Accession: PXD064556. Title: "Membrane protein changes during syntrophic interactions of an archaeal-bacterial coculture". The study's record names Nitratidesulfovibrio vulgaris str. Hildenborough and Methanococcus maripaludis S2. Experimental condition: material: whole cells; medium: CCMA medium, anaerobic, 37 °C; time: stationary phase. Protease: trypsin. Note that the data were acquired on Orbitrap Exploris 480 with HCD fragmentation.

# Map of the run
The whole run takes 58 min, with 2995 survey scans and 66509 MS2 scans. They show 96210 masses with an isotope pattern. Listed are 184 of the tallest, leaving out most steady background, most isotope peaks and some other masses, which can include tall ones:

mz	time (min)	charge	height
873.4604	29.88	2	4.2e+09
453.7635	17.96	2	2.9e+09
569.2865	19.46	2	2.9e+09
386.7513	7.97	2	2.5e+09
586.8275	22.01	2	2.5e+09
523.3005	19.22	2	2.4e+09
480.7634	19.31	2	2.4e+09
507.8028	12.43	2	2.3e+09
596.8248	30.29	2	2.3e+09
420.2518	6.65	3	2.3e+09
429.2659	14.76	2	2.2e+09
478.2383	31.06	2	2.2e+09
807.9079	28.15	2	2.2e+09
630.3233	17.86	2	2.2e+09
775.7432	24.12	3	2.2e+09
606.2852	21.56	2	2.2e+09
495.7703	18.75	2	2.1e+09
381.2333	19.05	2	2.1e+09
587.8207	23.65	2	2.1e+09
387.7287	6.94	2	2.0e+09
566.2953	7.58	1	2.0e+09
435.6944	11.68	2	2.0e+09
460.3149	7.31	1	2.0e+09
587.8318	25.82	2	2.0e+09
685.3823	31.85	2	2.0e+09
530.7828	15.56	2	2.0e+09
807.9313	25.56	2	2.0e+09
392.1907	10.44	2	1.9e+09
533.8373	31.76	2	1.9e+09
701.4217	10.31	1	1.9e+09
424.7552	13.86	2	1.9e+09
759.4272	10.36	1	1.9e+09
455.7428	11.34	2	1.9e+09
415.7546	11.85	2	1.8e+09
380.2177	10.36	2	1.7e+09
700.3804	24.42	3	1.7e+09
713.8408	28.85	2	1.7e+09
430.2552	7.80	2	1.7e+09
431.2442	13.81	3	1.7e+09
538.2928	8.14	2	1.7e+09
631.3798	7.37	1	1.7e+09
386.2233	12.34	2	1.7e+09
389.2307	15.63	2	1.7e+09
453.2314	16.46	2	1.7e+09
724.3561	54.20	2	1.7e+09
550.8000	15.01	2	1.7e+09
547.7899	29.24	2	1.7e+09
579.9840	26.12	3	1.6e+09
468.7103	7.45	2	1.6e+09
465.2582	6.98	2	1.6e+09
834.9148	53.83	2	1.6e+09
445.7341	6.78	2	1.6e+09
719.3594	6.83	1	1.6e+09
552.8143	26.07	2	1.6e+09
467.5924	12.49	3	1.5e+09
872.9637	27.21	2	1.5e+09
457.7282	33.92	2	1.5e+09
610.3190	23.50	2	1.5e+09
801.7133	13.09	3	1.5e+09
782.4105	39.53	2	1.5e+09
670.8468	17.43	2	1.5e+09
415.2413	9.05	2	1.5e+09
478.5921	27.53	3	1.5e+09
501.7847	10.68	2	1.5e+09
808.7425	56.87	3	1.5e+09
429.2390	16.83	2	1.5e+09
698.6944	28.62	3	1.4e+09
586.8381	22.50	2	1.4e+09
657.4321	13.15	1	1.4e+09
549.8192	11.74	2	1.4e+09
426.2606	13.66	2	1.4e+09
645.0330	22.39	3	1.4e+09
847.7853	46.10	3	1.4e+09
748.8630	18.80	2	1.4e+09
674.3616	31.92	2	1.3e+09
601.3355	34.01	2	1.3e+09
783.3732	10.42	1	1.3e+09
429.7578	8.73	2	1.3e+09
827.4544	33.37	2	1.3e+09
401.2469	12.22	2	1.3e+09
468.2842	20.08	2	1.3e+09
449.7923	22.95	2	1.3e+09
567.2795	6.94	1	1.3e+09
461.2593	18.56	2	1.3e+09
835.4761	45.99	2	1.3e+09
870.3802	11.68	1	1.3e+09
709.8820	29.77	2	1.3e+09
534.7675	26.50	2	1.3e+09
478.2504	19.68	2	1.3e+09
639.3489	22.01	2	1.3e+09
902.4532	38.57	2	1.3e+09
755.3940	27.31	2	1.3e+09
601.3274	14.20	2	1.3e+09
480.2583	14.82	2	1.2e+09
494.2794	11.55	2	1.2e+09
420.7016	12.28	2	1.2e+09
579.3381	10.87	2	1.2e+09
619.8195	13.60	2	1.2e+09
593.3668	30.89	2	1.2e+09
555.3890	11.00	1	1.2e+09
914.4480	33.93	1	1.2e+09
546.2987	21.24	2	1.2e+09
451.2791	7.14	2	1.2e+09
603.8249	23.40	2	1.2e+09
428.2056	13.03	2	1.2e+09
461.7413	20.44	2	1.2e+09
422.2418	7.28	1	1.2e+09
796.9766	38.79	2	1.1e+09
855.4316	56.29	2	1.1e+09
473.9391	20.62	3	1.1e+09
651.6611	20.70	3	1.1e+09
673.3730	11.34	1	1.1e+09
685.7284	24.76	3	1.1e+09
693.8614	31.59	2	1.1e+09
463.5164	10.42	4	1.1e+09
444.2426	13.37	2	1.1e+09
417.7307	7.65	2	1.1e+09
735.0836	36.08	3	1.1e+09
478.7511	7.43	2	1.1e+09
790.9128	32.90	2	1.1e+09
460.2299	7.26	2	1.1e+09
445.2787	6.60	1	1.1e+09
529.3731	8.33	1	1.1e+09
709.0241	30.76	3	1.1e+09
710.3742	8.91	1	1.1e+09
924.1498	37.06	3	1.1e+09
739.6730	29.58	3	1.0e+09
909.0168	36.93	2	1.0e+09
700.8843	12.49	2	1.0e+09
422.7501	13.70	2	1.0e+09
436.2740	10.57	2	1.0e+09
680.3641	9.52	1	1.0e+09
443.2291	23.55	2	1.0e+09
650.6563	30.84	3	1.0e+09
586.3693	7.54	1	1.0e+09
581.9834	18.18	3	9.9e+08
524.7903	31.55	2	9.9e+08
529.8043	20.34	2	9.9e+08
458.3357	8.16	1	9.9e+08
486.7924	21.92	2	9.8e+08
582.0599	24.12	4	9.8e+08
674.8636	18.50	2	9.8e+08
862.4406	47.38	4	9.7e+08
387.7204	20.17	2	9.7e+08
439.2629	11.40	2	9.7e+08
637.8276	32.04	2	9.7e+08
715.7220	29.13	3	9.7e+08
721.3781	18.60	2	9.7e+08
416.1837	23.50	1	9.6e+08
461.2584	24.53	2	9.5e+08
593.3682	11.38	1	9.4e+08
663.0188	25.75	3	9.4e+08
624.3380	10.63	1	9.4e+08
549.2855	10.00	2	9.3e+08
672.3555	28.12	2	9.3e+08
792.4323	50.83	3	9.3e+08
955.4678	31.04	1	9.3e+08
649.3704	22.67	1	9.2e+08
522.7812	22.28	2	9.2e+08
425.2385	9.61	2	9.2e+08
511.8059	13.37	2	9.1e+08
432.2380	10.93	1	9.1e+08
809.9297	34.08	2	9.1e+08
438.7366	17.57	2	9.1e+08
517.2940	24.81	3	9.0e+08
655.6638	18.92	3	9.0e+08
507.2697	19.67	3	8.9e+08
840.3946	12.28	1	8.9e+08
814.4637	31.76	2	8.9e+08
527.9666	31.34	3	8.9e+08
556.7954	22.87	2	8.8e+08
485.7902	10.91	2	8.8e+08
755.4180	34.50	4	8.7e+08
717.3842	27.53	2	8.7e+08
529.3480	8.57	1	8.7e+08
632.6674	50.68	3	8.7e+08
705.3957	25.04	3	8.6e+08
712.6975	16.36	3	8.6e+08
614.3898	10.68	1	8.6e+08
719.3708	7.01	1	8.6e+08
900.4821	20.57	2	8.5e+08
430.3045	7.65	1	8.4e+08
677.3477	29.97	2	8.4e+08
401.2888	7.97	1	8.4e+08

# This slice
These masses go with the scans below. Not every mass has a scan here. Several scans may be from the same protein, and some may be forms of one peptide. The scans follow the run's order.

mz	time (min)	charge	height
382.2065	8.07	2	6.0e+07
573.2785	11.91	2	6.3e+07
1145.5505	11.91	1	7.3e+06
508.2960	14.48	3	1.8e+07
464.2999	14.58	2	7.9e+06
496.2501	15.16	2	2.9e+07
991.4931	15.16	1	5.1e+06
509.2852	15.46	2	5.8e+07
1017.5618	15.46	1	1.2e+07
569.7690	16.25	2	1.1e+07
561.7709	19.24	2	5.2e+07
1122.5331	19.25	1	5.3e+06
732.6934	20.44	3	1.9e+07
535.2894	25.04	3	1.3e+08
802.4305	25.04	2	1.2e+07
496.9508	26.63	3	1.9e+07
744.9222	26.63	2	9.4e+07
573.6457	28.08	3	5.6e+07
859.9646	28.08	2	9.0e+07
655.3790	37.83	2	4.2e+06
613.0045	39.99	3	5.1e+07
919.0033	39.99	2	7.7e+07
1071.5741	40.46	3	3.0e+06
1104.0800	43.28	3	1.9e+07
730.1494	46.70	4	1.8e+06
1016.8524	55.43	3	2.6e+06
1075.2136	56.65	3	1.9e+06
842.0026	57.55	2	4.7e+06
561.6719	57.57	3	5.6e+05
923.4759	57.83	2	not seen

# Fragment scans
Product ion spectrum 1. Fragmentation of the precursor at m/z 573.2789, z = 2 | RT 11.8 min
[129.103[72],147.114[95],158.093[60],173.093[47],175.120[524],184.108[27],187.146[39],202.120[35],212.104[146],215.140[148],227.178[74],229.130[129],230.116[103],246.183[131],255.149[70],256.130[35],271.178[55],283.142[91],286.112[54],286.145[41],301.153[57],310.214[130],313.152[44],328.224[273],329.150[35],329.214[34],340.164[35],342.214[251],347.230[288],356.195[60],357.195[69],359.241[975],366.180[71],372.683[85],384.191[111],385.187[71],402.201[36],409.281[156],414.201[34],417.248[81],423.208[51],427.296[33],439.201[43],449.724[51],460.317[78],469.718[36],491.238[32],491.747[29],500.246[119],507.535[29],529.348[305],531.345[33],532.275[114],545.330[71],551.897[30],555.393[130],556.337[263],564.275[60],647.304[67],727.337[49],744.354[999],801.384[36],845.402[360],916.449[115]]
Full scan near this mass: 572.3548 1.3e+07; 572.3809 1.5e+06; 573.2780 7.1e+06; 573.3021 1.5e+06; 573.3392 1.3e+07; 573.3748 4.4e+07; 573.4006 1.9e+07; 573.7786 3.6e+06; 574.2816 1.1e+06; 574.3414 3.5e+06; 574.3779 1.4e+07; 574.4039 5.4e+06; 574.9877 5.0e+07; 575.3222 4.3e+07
Fragment assignments:
mz,ion
175.120,y1
417.248,y3
532.275,y4
647.304,y5
744.354,y6
372.683,y6++
845.402,y7
423.208,y7++
916.449,y8
230.116,b3
301.153,b4
402.201,b5
158.093,y1-NH3
727.337,y6-NH3
414.201,y7-H2O++
449.724,y8-H2O++
500.246,y9-H2O++
212.104,b3-H2O
283.142,b4-H2O
384.191,b5-H2O
202.120,a3
564.275,precursor-H2O++
173.093,internal TA
Top candidate: AGTATPDDIER (prob. 0.99)

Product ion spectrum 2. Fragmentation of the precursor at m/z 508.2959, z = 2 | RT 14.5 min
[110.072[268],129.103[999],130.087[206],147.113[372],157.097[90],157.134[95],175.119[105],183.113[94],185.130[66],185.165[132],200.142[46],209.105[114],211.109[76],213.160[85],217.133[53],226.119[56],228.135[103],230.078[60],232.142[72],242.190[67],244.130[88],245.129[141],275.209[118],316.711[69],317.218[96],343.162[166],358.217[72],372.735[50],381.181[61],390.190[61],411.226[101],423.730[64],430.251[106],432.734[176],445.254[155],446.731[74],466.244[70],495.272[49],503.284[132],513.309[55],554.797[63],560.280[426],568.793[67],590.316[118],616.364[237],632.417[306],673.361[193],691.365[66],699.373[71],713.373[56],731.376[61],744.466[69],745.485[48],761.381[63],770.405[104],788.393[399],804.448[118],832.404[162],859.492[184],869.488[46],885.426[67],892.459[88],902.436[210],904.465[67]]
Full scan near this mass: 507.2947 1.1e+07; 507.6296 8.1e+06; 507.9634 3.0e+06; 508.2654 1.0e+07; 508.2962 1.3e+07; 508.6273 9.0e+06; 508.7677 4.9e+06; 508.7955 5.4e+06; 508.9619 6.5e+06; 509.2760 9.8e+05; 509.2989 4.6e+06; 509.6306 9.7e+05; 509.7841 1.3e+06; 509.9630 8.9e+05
Fragment assignments: -
Top candidate: unknown
Some peaks fit a peptide that may have been co-isolated: LNDIDNVGR, charge 2, m/z 508.27; its peaks: y1 175.119, b2 228.135, y2 232.142, b3 343.162, y4 445.254, y5 560.280, y6 673.361, y7 788.393, y8 902.436

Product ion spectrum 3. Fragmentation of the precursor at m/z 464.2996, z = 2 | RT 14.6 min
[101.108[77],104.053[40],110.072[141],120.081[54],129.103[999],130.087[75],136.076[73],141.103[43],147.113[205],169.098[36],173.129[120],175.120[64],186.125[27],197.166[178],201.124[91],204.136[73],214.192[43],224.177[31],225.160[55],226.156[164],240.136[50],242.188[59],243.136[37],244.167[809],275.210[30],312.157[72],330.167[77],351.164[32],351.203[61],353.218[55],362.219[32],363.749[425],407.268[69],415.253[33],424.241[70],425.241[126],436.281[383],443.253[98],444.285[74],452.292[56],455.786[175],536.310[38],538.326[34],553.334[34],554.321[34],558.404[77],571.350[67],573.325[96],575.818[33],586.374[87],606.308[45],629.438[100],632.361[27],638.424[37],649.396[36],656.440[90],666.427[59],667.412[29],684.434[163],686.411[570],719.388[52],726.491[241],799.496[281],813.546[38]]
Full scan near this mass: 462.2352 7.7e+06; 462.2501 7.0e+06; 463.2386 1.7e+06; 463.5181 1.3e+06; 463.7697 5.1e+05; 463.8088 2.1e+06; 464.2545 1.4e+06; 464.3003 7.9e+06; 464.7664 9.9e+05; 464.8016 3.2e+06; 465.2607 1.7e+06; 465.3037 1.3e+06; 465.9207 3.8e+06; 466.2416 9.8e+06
Fragment assignments:
mz,ion
147.113,y1
244.167,y2
444.285,y4
573.325,y5
686.411,y6
799.496,y7
242.188,b2
571.350,b5
684.434,b6
129.103,y1-H2O
130.087,y1-NH3
226.156,y2-H2O
224.177,b2-H2O
225.160,b2-NH3
553.334,b5-H2O
554.321,b5-NH3
666.427,b6-H2O
667.412,b6-NH3
101.108,a1
214.192,a2
656.440,a6
455.786,precursor-NH3++
312.157,internal LES-H2O
330.167,internal LES
443.253,internal ILES
Top candidate: KILESIPK (prob. 0.99)

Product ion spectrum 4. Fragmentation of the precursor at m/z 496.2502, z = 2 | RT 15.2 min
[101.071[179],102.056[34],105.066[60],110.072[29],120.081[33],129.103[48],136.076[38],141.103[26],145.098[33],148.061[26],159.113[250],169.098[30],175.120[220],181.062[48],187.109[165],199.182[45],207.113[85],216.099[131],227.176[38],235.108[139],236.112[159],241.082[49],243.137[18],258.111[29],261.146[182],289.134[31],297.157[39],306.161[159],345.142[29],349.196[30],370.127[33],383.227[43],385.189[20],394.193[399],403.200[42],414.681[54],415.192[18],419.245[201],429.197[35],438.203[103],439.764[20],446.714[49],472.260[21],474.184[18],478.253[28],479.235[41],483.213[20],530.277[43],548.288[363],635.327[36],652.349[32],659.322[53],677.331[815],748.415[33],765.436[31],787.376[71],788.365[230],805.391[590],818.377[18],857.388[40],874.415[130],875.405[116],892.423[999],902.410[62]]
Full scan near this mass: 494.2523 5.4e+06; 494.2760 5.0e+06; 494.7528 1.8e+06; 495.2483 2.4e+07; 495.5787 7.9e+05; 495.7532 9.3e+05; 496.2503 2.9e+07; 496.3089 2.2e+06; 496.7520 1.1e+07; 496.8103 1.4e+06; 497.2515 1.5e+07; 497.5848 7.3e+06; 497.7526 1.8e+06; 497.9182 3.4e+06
Fragment assignments:
mz,ion
175.120,y1
306.161,y2
419.245,y3
548.288,y4
677.331,y5
805.391,y6
403.200,y6++
892.423,y7
446.714,y7++
187.109,b2
289.134,y2-NH3
530.277,y4-H2O
659.322,y5-H2O
787.376,y6-H2O
788.365,y6-NH3
394.193,y6-H2O++
874.415,y7-H2O
875.405,y7-NH3
438.203,y7-NH3++
169.098,b2-H2O
297.157,b3-H2O
159.113,a2
216.099,internal SQ
243.137,internal EL
258.111,internal QE
345.142,internal SQE
474.184,internal SQEE
101.071,imm. Q
102.056,imm. E
Top candidate: VSQEELMR (prob. 0.99)

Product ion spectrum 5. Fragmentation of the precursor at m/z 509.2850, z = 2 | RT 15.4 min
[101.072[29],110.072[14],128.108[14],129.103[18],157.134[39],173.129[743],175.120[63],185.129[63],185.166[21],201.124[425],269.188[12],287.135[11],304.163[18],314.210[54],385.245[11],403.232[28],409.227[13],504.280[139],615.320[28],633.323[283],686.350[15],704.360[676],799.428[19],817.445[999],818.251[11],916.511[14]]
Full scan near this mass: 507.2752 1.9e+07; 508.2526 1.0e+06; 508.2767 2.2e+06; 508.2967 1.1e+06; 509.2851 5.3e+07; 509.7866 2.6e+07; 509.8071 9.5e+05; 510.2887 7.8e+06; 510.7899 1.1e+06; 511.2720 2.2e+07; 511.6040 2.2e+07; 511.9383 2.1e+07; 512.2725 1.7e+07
Fragment assignments:
mz,ion
175.120,y1
304.163,y2
403.232,y3
504.280,y4
633.323,y5
704.360,y6
817.445,y7
409.227,y7++
916.511,y8
201.124,b2
314.210,b3
385.245,b4
287.135,y2-NH3
686.350,y6-H2O
799.428,y7-H2O
173.129,a2
157.134,internal IA-CO
185.129,internal IA
Top candidate: TVIAETVER (prob. 0.99)

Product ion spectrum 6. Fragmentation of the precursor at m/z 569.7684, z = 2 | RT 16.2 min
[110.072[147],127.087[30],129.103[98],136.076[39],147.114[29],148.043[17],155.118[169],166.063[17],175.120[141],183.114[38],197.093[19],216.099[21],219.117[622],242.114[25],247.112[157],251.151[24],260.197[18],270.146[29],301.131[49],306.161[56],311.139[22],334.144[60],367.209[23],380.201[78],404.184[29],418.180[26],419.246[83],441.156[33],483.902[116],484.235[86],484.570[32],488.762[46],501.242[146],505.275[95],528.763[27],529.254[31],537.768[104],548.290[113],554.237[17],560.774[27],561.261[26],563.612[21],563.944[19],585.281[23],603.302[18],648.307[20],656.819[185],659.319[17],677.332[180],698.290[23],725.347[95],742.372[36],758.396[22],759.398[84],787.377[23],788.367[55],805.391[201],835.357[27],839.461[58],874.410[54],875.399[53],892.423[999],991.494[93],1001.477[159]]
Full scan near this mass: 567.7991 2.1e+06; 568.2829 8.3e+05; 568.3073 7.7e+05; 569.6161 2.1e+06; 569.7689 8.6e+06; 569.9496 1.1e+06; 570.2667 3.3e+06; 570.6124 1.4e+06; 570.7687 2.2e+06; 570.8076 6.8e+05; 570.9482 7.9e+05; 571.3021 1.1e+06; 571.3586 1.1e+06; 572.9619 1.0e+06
Compared with scan 4, the neutral mass is about 147.04 Da heavier. The peaks in common include that scan's y1, y2, y3, y4, y5, y6 and y7. Shifted by that mass: that scan's b2 to 334.144 (b3 here).
Fragment assignments:
mz,ion
175.120,y1
306.161,y2
419.246,y3
548.290,y4
677.332,y5
805.391,y6
892.423,y7
991.494,y8
247.112,b2
334.144,b3
659.319,y5-H2O
787.377,y6-H2O
788.367,y6-NH3
874.410,y7-H2O
875.399,y7-NH3
183.114,b2-CH4SO
270.146,b3-CH4SO
219.117,a2
537.768,precursor-CH4SO++
216.099,internal SQ
Top candidate: M[Oxidation]VSQEELMR (prob. 0.99)

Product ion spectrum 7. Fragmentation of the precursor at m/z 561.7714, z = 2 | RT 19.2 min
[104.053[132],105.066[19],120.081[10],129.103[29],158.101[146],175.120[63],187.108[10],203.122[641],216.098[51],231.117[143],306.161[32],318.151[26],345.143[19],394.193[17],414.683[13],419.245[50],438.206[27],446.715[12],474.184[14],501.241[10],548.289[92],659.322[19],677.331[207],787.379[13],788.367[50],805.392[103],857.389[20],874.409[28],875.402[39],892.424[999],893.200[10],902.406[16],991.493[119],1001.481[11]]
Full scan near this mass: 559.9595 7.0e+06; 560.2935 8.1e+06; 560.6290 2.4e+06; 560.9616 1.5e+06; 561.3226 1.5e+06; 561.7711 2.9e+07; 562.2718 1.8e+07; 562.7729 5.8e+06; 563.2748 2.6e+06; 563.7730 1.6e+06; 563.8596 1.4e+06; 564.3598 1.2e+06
Relative to scan 6, this peptide measures about 15.99 Da lighter. Shared peaks include scan 6's y1, y2, y3, y4, y5, y6, y7 and y8. Shifted by that mass: scan 6's b2 to 231.117, b3 to 318.151.
Fragment assignments:
mz,ion
175.120,y1
306.161,y2
419.245,y3
548.289,y4
677.331,y5
805.392,y6
892.424,y7
446.715,y7++
991.493,y8
231.117,b2
318.151,b3
659.322,y5-H2O
787.379,y6-H2O
788.367,y6-NH3
394.193,y6-H2O++
874.409,y7-H2O
875.402,y7-NH3
438.206,y7-NH3++
203.122,a2
187.108,internal VS
216.098,internal SQ
345.143,internal SQE
474.184,internal SQEE
104.053,imm. M
Top candidate: MVSQEELMR (prob. 0.99)

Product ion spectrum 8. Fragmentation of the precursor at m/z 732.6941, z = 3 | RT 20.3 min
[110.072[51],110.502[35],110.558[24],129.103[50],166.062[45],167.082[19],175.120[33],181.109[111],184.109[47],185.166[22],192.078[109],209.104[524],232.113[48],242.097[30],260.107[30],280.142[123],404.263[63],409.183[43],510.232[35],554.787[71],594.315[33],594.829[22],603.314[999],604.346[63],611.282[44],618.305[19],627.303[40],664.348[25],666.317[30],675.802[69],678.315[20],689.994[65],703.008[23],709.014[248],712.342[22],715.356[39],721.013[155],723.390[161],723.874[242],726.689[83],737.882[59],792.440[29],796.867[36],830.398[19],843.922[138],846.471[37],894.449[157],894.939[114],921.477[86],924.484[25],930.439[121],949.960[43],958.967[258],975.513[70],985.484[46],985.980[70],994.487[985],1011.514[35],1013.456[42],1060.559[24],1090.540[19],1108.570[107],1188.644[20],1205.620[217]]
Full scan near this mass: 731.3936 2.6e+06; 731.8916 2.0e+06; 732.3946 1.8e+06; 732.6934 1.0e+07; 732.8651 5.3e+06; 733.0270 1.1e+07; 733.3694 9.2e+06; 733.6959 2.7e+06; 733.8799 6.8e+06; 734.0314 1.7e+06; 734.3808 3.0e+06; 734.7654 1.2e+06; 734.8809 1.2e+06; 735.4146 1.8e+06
Fragment assignments:
mz,ion
404.263,y3
604.346,y5
846.471,y7
975.513,y8
1090.540,y9
737.882,y12++
843.922,y14++
894.449,y15++
958.967,y16++
994.487,y17++
709.014,y18+++
209.104,b2
280.142,b3
409.183,b4
510.232,b5
611.282,b11++
675.802,b12++
796.867,b14++
129.103,y1-H2O
949.960,y16-H2O++
985.484,y17-H2O++
985.980,y17-NH3++
181.109,a2
726.689,precursor-H2O+++
110.072,imm. H
Top candidate: AHAETPDRDLDELEAETRK (prob. 0.99)
Likely co-fragmented peptide: QMPPSSAEYTVVR, charge 2, m/z 732.86; its peaks: y1 175.120, b2 260.107, y8 924.484, y9 1011.514, y10 1108.570, y11 1205.620

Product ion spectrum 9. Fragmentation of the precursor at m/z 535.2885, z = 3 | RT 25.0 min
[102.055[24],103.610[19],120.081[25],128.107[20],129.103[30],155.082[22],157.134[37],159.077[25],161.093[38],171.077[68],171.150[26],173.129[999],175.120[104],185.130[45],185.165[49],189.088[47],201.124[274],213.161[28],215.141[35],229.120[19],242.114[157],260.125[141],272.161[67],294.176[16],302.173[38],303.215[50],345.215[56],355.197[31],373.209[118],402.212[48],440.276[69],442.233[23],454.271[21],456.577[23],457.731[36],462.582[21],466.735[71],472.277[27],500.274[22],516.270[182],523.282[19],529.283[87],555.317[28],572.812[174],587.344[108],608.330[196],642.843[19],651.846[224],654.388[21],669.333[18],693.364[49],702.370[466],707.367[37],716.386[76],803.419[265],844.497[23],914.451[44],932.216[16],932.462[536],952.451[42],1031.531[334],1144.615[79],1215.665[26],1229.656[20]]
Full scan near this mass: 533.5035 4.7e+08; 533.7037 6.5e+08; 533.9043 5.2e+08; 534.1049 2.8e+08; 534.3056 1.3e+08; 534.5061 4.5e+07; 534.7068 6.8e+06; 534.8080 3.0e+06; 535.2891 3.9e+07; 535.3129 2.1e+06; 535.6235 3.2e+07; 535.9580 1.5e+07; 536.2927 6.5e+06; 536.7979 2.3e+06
Fragment assignments:
mz,ion
175.120,y1
303.215,y2
440.276,y3
587.344,y4
294.176,y4++
716.386,y5
803.419,y6
402.212,y6++
932.462,y7
466.735,y7++
1031.531,y8
516.270,y8++
1144.615,y9
572.812,y9++
608.330,y10++
651.846,y11++
702.370,y12++
201.124,b2
302.173,b3
914.451,y7-H2O
457.731,y7-H2O++
642.843,y11-H2O++
693.364,y12-H2O++
442.233,b5-H2O
555.317,b6-H2O
654.388,b7-H2O
173.129,a2
529.283,precursor-H2O+++
157.134,internal AL-CO
159.077,internal SA
161.093,internal TS-CO
171.077,internal TS-H2O
185.130,internal AL
185.165,internal LV-CO
189.088,internal TS
213.161,internal LV
215.141,internal LT
229.120,internal VE
242.114,internal TSA-H2O
260.125,internal TSA
272.161,internal SAL
373.209,internal LTSA
102.055,imm. E
120.081,imm. F
Top candidate: SLTSALVESEFHKR (prob. 0.99)

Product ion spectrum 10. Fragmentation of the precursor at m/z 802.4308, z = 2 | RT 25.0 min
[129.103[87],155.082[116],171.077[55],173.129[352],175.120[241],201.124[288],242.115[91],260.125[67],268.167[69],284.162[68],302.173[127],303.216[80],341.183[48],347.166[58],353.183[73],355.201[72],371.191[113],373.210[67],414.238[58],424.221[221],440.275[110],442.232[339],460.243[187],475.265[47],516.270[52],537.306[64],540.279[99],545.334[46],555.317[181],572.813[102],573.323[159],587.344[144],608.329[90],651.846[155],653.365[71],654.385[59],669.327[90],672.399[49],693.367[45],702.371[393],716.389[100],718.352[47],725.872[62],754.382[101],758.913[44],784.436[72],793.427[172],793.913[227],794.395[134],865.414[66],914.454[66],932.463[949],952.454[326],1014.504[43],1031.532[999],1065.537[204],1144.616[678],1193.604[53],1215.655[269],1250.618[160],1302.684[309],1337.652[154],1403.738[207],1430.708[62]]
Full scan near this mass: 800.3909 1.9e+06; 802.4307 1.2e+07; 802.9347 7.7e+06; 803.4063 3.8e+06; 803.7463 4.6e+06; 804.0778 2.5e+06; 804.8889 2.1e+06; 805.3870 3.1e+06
Same neutral mass as scan 9, in a different charge state and at about the same time. Recurring here: scan 9's y7, y8, y8++, y9, y9++, y10++, y11++ and y12++.
Fragment assignments:
mz,ion
175.120,y1
303.216,y2
440.275,y3
587.344,y4
716.389,y5
932.463,y7
1031.532,y8
516.270,y8++
1144.616,y9
572.813,y9++
1215.655,y10
608.329,y10++
1302.684,y11
651.846,y11++
1403.738,y12
702.371,y12++
758.913,y13++
201.124,b2
302.173,b3
460.243,b5
573.323,b6
672.399,b7
914.454,y7-H2O
1014.504,y8-NH3
693.367,y12-H2O++
284.162,b3-H2O
371.191,b4-H2O
442.232,b5-H2O
555.317,b6-H2O
654.385,b7-H2O
173.129,a2
545.334,a6
793.427,precursor-H2O++
793.913,precursor-NH3++
242.115,internal TSA-H2O
260.125,internal TSA
373.210,internal LTSA
Top candidate: SLTSALVESEFHKR (prob. 0.99)

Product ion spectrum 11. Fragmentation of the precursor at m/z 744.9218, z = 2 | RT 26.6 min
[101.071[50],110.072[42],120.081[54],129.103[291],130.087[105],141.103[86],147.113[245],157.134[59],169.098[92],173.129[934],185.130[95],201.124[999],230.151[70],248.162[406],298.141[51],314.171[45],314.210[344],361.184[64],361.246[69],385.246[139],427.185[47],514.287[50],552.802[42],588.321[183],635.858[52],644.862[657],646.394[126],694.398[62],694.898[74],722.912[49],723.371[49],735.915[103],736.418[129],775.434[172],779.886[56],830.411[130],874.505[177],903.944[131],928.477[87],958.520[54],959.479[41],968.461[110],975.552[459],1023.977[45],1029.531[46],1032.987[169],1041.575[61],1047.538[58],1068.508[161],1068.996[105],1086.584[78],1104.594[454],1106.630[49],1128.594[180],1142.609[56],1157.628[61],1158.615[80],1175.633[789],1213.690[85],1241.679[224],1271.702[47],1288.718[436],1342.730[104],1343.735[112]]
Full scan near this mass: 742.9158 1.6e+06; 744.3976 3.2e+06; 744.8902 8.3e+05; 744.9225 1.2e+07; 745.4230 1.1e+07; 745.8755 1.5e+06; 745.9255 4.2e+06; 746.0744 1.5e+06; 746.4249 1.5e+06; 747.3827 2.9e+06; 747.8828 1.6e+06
Relative to scan 5, the neutral mass is about 471.27 Da heavier. The peaks in common include that scan's b2, b3 and b4. Shifted by that mass: scan 5's y1 to 646.394 (y5 here), y2 to 775.434 (y6 here), y3 to 874.505 (y7 here), y4 to 975.552 (y8 here), y5 to 1104.594 (y9 here).
Fragment assignments:
mz,ion
147.113,y1
248.162,y2
361.246,y3
646.394,y5
775.434,y6
874.505,y7
975.552,y8
1104.594,y9
552.802,y9++
1175.633,y10
588.321,y10++
1288.718,y11
644.862,y11++
694.398,y12++
201.124,b2
314.210,b3
385.246,b4
514.287,b5
1128.594,b10
1241.679,b11
1342.730,b12
129.103,y1-H2O
130.087,y1-NH3
230.151,y2-H2O
958.520,y8-NH3
1086.584,y9-H2O
1157.628,y10-H2O
1158.615,y10-NH3
635.858,y11-H2O++
173.129,a2
1213.690,a11
735.915,precursor-H2O++
157.134,internal IA-CO
185.130,internal IA
314.171,internal IAE
694.898,y12++ iso1
736.418,precursor-H2O++ iso1
1343.735,b12 iso1
Top candidate: TVIAETVEREITK (prob. 0.99)

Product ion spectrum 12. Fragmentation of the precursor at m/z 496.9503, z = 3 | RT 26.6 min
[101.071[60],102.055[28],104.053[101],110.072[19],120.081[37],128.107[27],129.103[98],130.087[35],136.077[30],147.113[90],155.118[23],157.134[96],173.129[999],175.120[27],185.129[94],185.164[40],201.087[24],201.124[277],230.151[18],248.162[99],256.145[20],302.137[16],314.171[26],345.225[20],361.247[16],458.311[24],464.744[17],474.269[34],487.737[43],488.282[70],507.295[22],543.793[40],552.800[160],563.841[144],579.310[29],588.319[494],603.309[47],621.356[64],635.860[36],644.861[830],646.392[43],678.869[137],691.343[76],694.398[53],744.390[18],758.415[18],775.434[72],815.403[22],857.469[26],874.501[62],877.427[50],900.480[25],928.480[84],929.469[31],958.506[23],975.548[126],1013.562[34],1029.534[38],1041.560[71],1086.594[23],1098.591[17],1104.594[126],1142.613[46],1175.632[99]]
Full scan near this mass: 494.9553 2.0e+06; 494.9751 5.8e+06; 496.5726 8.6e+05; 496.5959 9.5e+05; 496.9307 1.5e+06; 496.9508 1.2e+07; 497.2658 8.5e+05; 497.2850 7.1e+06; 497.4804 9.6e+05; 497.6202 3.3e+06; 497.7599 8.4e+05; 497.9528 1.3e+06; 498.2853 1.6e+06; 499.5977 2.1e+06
Same neutral mass as scan 11, in a different charge state and at about the same time. Shared peaks include that scan's y7, y8, y9, y9++, y10, y10++, y11++ and y12++.
Fragment assignments:
mz,ion
147.113,y1
248.162,y2
361.247,y3
646.392,y5
775.434,y6
874.501,y7
975.548,y8
488.282,y8++
1104.594,y9
552.800,y9++
1175.632,y10
588.319,y10++
644.861,y11++
694.398,y12++
201.124,b2
129.103,y1-H2O
130.087,y1-NH3
230.151,y2-H2O
758.415,y6-NH3
857.469,y7-NH3
1086.594,y9-H2O
543.793,y9-H2O++
579.310,y10-H2O++
635.860,y11-H2O++
173.129,a2
157.134,internal IA-CO
185.129,internal IA
201.087,internal AE
302.137,internal AET
314.171,internal IAE
102.055,imm. E
Top candidate: TVIAETVEREITK (prob. 0.99)

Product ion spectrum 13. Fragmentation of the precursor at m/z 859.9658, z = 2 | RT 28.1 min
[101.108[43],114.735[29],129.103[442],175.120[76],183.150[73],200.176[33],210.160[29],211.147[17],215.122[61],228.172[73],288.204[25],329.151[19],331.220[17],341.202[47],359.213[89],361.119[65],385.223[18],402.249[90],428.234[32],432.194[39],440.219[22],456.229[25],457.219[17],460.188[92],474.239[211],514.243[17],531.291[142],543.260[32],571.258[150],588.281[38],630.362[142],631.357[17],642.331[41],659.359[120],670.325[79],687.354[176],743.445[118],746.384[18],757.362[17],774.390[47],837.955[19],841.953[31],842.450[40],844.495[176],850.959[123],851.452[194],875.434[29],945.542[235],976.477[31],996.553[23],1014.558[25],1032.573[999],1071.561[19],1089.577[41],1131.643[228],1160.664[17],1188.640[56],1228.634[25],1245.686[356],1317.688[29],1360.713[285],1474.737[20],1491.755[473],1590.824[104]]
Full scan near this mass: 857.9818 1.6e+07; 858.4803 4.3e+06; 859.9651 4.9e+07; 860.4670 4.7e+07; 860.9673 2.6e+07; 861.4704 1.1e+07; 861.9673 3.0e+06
Fragment assignments:
mz,ion
175.120,y1
288.204,y2
402.249,y3
531.291,y4
630.362,y5
743.445,y6
844.495,y7
945.542,y8
1032.573,y9
1131.643,y10
1245.686,y11
1360.713,y12
1491.755,y13
746.384,y13++
1590.824,y14
228.172,b2
359.213,b3
474.239,b4
588.281,b5
687.354,b6
774.390,b7
875.434,b8
976.477,b9
1089.577,b10
1188.640,b11
1317.688,b12
385.223,y3-NH3
1014.558,y9-H2O
1474.737,y13-NH3
210.160,b2-H2O
211.147,b2-NH3
341.202,b3-H2O
456.229,b4-H2O
457.219,b4-NH3
571.258,b5-NH3
670.325,b6-NH3
757.362,b7-NH3
1071.561,b10-H2O
101.108,a1
200.176,a2
331.220,a3
659.359,a6
850.959,precursor-H2O++
851.452,precursor-NH3++
361.119,internal MDN
460.188,internal VMDN
Top candidate: KVMDNVSTTLVENLR (prob. 0.99)

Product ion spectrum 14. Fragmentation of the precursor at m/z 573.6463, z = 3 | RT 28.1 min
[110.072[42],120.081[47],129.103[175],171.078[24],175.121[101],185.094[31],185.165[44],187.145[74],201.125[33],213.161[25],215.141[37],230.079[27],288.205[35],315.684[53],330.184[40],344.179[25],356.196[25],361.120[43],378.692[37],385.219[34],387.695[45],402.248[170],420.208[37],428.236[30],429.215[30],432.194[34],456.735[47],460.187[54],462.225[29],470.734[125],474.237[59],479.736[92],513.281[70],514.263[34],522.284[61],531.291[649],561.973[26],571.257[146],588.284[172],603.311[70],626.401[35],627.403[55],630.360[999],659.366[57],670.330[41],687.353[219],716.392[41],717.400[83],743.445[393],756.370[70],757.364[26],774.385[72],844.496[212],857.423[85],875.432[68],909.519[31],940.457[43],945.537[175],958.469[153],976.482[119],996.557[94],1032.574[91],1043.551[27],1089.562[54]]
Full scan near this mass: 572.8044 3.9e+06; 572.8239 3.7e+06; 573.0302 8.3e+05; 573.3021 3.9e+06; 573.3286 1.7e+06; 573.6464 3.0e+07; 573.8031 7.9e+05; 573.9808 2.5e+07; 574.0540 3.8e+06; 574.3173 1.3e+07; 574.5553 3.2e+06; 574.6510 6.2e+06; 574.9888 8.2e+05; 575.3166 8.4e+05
Same neutral mass as scan 13, at another charge and at about the same time. Recurring here: that scan's y2, y3, y4, y5, y6, y7, y8 and y9.
Fragment assignments:
mz,ion
175.121,y1
288.205,y2
402.248,y3
531.291,y4
630.360,y5
315.684,y5++
743.445,y6
844.496,y7
945.537,y8
1032.574,y9
474.237,b4
588.284,b5
687.353,b6
344.179,b6++
774.385,b7
387.695,b7++
875.432,b8
976.482,b9
1089.562,b10
385.219,y3-NH3
513.281,y4-H2O
514.263,y4-NH3
571.257,b5-NH3
670.330,b6-NH3
756.370,b7-H2O
757.364,b7-NH3
378.692,b7-H2O++
857.423,b8-H2O
429.215,b8-H2O++
958.469,b9-H2O
479.736,b9-H2O++
185.165,internal LV-CO
187.145,internal TL-CO
213.161,internal LV
215.141,internal TL
230.079,internal DN
361.120,internal MDN
460.187,internal VMDN
Top candidate: KVMDNVSTTLVENLR (prob. 0.99)

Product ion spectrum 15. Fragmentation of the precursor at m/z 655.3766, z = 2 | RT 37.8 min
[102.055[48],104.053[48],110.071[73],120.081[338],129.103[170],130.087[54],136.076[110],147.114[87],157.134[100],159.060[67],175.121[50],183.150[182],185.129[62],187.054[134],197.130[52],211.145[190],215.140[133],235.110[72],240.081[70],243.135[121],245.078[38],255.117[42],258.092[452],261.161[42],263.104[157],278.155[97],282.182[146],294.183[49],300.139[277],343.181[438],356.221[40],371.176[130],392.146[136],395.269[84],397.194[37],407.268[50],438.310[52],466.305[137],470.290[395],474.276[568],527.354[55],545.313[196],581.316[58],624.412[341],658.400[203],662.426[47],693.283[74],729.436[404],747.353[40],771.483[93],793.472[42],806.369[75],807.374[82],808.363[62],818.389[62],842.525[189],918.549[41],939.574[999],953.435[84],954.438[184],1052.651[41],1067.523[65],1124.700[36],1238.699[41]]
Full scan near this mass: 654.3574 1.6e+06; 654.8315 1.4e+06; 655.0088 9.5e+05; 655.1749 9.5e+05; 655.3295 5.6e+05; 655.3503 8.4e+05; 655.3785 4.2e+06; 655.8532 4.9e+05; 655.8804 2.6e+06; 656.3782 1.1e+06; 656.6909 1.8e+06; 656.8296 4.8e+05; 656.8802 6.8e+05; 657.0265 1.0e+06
Fragment assignments: -
Top candidate: no confident match

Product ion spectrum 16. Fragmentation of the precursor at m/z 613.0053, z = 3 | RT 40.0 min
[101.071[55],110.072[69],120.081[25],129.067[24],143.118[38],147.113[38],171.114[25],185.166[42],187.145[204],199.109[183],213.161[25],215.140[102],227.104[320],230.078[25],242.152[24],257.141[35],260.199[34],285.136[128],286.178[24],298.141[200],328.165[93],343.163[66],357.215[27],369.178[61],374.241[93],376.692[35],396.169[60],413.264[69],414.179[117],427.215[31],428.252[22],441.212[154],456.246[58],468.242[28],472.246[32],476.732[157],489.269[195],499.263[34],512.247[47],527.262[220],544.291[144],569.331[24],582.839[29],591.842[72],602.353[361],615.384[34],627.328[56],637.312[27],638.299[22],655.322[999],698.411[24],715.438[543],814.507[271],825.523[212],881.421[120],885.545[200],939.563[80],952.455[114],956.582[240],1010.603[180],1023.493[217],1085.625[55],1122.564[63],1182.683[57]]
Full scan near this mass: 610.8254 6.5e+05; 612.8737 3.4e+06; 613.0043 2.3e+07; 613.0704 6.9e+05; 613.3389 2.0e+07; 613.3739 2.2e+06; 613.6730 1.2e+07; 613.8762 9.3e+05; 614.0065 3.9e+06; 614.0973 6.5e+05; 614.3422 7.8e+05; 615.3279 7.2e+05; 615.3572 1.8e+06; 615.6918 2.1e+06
Fragment assignments:
mz,ion
147.113,y1
260.199,y2
374.241,y3
489.269,y4
602.353,y5
715.438,y6
814.507,y7
885.545,y8
956.582,y9
1085.625,y10
1182.683,y11
591.842,y11++
285.136,b2
414.179,b3
527.262,b4
655.322,b5
328.165,b5++
376.692,b6++
881.421,b7
441.212,b7++
952.455,b8
476.732,b8++
1023.493,b9
512.247,b9++
1122.564,b10
357.215,y3-NH3
472.246,y4-NH3
698.411,y6-NH3
939.563,y9-NH3
582.839,y11-H2O++
396.169,b3-H2O
637.312,b5-H2O
638.299,b5-NH3
257.141,a2
627.328,a5
143.118,internal AV-CO
171.114,internal AV
185.166,internal VI-CO
199.109,internal PE-CO
213.161,internal VI
227.104,internal PE
230.078,internal DN
242.152,internal LQ
298.141,internal PEA
343.163,internal LDN
369.178,internal PEAA
456.246,internal ILDN
101.071,imm. Q
110.072,imm. H
120.081,imm. F
Top candidate: HFELQPEAAVILDNLK (prob. 0.99)
Likely co-fragmented peptide: TIANPIDLLVR, charge 2, m/z 612.87; its peaks: b2 215.140, b3 286.178, y5 615.384, y7 825.523, y9 1010.603

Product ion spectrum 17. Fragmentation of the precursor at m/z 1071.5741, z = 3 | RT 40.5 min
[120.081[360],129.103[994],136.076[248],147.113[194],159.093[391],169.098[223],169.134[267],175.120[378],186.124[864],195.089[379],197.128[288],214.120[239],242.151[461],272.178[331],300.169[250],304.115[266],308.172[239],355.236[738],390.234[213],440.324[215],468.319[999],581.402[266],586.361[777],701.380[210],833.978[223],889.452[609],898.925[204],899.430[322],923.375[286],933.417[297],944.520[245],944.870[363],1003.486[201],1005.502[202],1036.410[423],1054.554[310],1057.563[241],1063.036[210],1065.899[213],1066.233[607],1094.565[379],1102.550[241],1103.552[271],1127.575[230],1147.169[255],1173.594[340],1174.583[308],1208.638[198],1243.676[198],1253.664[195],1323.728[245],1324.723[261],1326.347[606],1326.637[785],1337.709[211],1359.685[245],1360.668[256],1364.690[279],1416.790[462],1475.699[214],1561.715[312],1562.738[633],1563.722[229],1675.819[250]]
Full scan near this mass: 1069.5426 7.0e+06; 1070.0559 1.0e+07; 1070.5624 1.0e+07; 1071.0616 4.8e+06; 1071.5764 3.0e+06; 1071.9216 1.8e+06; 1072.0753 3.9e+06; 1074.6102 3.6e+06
Fragment assignments: -
Top candidate: unassigned

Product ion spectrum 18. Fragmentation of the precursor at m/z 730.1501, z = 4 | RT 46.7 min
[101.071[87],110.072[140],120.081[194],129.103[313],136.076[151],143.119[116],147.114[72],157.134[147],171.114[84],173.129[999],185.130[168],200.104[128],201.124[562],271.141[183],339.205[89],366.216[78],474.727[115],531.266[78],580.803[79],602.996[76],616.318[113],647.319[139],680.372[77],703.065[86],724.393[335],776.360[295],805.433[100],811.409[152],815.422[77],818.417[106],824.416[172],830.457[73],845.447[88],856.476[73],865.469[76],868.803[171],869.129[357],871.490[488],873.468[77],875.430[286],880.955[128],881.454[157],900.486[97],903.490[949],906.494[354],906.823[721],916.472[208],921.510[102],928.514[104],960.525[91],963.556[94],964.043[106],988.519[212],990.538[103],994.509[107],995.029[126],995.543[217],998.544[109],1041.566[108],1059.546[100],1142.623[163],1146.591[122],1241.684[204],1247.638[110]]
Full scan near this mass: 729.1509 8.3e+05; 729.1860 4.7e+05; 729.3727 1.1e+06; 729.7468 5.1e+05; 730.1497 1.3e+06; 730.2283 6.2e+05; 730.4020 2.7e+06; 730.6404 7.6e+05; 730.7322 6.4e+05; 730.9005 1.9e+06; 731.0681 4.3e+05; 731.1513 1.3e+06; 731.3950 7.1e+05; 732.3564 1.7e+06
Compared with scan 11, the neutral mass is about 1428.74 Da heavier. Shared peaks include scan 11's b2, b11 and y1.
Fragment assignments:
mz,ion
147.114,y1
647.319,y5
776.360,y6
875.430,y7
988.519,y8
1059.546,y9
1146.591,y10
1247.638,y11
868.803,y23+++
906.494,y24+++
201.124,b2
1241.684,b11
129.103,y1-H2O
921.510,b17-NH3++
173.129,a2
110.072,imm. H
120.081,imm. F
906.823,y24+++ iso1
Top candidate: TVIAETVEREITKSLTSALVESEFHK (prob. 0.90)

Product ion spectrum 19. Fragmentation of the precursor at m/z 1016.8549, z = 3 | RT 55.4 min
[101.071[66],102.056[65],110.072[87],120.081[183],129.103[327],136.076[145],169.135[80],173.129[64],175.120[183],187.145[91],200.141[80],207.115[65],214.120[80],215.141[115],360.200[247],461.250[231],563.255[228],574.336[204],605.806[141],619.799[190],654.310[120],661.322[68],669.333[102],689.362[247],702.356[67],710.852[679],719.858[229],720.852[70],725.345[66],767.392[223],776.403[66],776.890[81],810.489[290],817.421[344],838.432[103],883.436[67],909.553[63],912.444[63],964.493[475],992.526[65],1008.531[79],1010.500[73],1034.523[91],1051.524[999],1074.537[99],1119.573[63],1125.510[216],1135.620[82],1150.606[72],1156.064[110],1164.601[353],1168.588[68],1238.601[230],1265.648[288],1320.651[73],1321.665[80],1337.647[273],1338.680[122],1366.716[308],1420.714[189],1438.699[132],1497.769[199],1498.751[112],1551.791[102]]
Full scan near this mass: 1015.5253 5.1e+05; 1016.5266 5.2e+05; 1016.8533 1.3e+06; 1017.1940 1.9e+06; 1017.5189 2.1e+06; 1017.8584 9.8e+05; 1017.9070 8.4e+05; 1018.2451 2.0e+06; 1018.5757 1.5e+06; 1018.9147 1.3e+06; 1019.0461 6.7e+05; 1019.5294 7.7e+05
Fragment assignments:
mz,ion
175.120,y1
360.200,y3
461.250,y4
574.336,y5
689.362,y6
817.421,y7
964.493,y8
1051.524,y9
1164.601,y10
1265.648,y11
1366.716,y12
1497.769,y13
725.345,b7
838.432,b8
1125.510,b11
563.255,b11++
1238.601,b12
619.799,b12++
1337.647,b13
669.333,b13++
1438.699,b14
719.858,b14++
1551.791,b15
776.403,b15++
1320.651,b13-NH3
1420.714,b14-H2O
710.852,b14-H2O++
767.392,b15-H2O++
883.436,b17-H2O++
1034.523,b20-NH3++
173.129,a2
187.145,internal TI-CO
215.141,internal TI
101.071,imm. Q
110.072,imm. H
120.081,imm. F
1321.665,b13-NH3 iso1
Top candidate: LSAMHGQLGDDLVTIMTTLSFQDLTGQR (prob. 0.99)

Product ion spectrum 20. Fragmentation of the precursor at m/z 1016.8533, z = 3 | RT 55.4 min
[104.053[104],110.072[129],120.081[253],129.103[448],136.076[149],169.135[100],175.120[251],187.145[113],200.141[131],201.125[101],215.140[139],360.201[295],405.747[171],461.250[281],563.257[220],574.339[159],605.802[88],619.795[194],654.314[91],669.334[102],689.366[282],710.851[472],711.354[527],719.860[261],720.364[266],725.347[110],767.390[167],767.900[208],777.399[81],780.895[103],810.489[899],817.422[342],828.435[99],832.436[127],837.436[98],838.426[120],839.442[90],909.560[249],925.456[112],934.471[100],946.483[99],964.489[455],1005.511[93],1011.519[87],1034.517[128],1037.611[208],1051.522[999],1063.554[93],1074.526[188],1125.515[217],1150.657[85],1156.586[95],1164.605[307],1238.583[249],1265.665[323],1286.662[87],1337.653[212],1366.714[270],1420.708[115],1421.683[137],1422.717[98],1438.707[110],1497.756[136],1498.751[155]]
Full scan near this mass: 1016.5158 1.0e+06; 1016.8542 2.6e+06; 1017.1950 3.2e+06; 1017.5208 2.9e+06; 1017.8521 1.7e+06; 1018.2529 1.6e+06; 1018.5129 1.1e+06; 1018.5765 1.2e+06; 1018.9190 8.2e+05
Same precursor as scan 19 and at about the same time. Shared peaks include scan 19's y6, y7, y8, y9, y10, y11, y12 and y13.
Fragment assignments:
mz,ion
175.120,y1
360.201,y3
461.250,y4
574.339,y5
689.366,y6
817.422,y7
964.489,y8
1051.522,y9
1164.605,y10
1265.665,y11
1366.714,y12
1497.756,y13
201.125,b2
725.347,b7
838.426,b8
1125.515,b11
563.257,b11++
1238.583,b12
619.795,b12++
1337.653,b13
669.334,b13++
1438.707,b14
719.860,b14++
946.483,y8-H2O
1011.519,y18-NH3++
1420.708,b14-H2O
1421.683,b14-NH3
710.851,b14-H2O++
711.354,b14-NH3++
767.390,b15-H2O++
767.900,b15-NH3++
934.471,b18-NH3++
1034.517,b20-NH3++
187.145,internal TI-CO
215.140,internal TI
104.053,imm. M
110.072,imm. H
120.081,imm. F
720.364,b14++ iso1
1498.751,y13 iso1
Top candidate: LSAMHGQLGDDLVTIMTTLSFQDLTGQR (prob. 0.99)

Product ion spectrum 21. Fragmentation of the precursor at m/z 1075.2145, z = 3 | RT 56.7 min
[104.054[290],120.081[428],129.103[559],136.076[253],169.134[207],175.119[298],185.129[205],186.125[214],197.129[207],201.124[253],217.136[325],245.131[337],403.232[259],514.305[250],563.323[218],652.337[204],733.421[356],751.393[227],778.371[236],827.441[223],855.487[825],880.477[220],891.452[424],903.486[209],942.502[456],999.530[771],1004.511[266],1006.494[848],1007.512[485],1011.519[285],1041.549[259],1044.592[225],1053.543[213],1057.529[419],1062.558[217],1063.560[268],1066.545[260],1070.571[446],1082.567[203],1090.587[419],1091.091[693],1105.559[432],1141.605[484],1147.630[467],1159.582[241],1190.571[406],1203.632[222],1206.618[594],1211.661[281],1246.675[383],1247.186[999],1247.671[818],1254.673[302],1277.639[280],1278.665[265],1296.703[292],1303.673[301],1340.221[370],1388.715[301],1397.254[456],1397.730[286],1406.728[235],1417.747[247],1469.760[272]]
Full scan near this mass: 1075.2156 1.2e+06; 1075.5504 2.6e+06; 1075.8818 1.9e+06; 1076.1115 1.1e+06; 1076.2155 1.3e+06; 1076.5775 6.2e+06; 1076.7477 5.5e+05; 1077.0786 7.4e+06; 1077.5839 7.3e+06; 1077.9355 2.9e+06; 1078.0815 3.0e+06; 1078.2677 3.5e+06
Fragment assignments:
mz,ion
175.119,y1
403.232,y3
778.371,y6
891.452,y7
1006.494,y8
1105.559,y9
1206.618,y10
1277.639,y11
1004.511,b9
1190.571,b11
1303.673,b12
1469.760,b14-H2O
104.054,imm. M
120.081,imm. F
Top candidate: LFSEASQQLGEILATTEQATVDIM[Oxidation]DIVER (prob. 0.90)

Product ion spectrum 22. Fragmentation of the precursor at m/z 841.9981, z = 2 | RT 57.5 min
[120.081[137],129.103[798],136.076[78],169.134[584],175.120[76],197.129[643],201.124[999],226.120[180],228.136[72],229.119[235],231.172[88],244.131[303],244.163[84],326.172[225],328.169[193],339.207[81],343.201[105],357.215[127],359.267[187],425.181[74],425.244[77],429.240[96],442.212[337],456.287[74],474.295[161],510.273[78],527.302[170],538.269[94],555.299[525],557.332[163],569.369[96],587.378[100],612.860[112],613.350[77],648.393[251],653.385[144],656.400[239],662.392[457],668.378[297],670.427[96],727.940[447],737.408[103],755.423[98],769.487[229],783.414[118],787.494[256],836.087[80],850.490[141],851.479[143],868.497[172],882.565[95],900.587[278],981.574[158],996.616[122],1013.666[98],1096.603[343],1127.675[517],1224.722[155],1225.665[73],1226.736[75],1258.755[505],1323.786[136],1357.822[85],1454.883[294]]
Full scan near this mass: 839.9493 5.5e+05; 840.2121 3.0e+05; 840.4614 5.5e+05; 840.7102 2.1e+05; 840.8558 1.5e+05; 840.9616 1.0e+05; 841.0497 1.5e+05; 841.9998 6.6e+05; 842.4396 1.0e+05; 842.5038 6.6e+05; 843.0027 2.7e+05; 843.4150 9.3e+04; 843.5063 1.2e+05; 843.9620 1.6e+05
Fragment assignments:
mz,ion
231.172,y2
359.267,y3
474.295,y4
587.378,y5
787.494,y7
900.587,y8
1013.666,y9
1258.755,y11
1357.822,y12
1454.883,y13
727.940,y13++
229.119,b2
326.172,b3
425.244,b4
783.414,b7
1096.603,b10
456.287,y4-H2O
569.369,y5-H2O
769.487,y7-H2O
882.565,y8-H2O
538.269,b5-H2O
201.124,a2
328.169,internal PVM
343.201,internal DKV
357.215,internal LDK
429.240,internal SLLD
442.212,internal PVMN
555.299,internal PVMNI
Top candidate: DIPVMNIISLLDKVI (prob. 0.99)

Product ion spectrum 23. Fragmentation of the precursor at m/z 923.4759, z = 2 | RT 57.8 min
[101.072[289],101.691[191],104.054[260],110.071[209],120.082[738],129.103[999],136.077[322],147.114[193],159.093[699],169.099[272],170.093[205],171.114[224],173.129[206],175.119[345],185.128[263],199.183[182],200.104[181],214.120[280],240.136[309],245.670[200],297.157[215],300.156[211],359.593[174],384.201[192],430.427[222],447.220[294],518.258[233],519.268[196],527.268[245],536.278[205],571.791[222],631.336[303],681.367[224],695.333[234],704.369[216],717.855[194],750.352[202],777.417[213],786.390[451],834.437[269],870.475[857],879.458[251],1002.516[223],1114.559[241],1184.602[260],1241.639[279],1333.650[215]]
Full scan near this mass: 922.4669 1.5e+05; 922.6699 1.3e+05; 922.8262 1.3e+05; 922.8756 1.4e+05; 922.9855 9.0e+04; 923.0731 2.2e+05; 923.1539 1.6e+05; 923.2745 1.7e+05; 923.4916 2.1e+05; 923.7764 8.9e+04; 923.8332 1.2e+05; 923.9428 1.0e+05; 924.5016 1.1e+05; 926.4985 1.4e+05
Fragment assignments: -
Top candidate: unassigned

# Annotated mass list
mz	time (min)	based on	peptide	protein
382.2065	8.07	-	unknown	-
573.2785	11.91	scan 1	AGTATPDDIER	Putative chemotaxis phosphatase, CheZ (A0A0H3A8Q2)
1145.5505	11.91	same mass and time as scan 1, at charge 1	AGTATPDDIER	Putative chemotaxis phosphatase, CheZ (A0A0H3A8Q2)
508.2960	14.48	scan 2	unknown	-
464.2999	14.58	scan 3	KILESIPK	MMP1067
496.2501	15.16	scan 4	VSQEELMR	Putative chemotaxis phosphatase, CheZ (A0A0H3A8Q2)
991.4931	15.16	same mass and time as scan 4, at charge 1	VSQEELMR	Putative chemotaxis phosphatase, CheZ (A0A0H3A8Q2)
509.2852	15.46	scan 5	TVIAETVER	Putative chemotaxis phosphatase, CheZ (A0A0H3A8Q2)
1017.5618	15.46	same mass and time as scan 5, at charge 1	TVIAETVER	Putative chemotaxis phosphatase, CheZ (A0A0H3A8Q2)
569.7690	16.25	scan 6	M[Oxidation]VSQEELMR	Putative chemotaxis phosphatase, CheZ (A0A0H3A8Q2)
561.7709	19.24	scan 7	MVSQEELMR	Putative chemotaxis phosphatase, CheZ (A0A0H3A8Q2)
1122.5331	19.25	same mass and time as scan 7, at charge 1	MVSQEELMR	Putative chemotaxis phosphatase, CheZ (A0A0H3A8Q2)
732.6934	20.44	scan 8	AHAETPDRDLDELEAETRK	Putative chemotaxis phosphatase, CheZ (A0A0H3A8Q2)
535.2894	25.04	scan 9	SLTSALVESEFHKR	Putative chemotaxis phosphatase, CheZ (A0A0H3A8Q2)
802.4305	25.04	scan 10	SLTSALVESEFHKR	Putative chemotaxis phosphatase, CheZ (A0A0H3A8Q2)
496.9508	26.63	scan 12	TVIAETVEREITK	Putative chemotaxis phosphatase, CheZ (A0A0H3A8Q2)
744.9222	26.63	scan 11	TVIAETVEREITK	Putative chemotaxis phosphatase, CheZ (A0A0H3A8Q2)
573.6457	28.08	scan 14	KVMDNVSTTLVENLR	Putative chemotaxis phosphatase, CheZ (A0A0H3A8Q2)
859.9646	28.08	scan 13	KVMDNVSTTLVENLR	Putative chemotaxis phosphatase, CheZ (A0A0H3A8Q2)
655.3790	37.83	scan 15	unknown	-
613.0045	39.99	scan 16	HFELQPEAAVILDNLK	Putative chemotaxis phosphatase, CheZ (A0A0H3A8Q2)
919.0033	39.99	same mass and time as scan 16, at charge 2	HFELQPEAAVILDNLK	Putative chemotaxis phosphatase, CheZ (A0A0H3A8Q2)
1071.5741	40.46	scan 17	unknown	-
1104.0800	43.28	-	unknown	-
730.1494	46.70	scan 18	TVIAETVEREITKSLTSALVESEFHK	Putative chemotaxis phosphatase, CheZ (A0A0H3A8Q2)
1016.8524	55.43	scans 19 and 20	LSAMHGQLGDDLVTIMTTLSFQDLTGQR	Putative chemotaxis phosphatase, CheZ (A0A0H3A8Q2)
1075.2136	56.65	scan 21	LFSEASQQLGEILATTEQATVDIM[Oxidation]DIVER	a variant or close relative of Putative chemotaxis phosphatase, CheZ (A0A0H3A8Q2)
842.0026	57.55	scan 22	DIPVMNIISLLDKVI	MMP1067
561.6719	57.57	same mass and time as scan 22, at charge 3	DIPVMNIISLLDKVI	MMP1067
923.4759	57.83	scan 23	unknown	-

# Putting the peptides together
- Scans 1, 4, 5, 6, 7, 8, 9, 10, 11, 12, 13, 14, 16, 18, 19, 20 and 21: 12 peptides of Putative chemotaxis phosphatase, CheZ (Dvul_1621, A0A0H3A8Q2, Nitratidesulfovibrio vulgaris) or of its close relatives.
- Scans 3 and 22: 2 peptides of Uncharacterized iron-sulfur protein MMP1067 (MMP1067, Q6LYC4, Methanococcus maripaludis). These scans cover residues 400-407 and 480-494 of its 494 residues.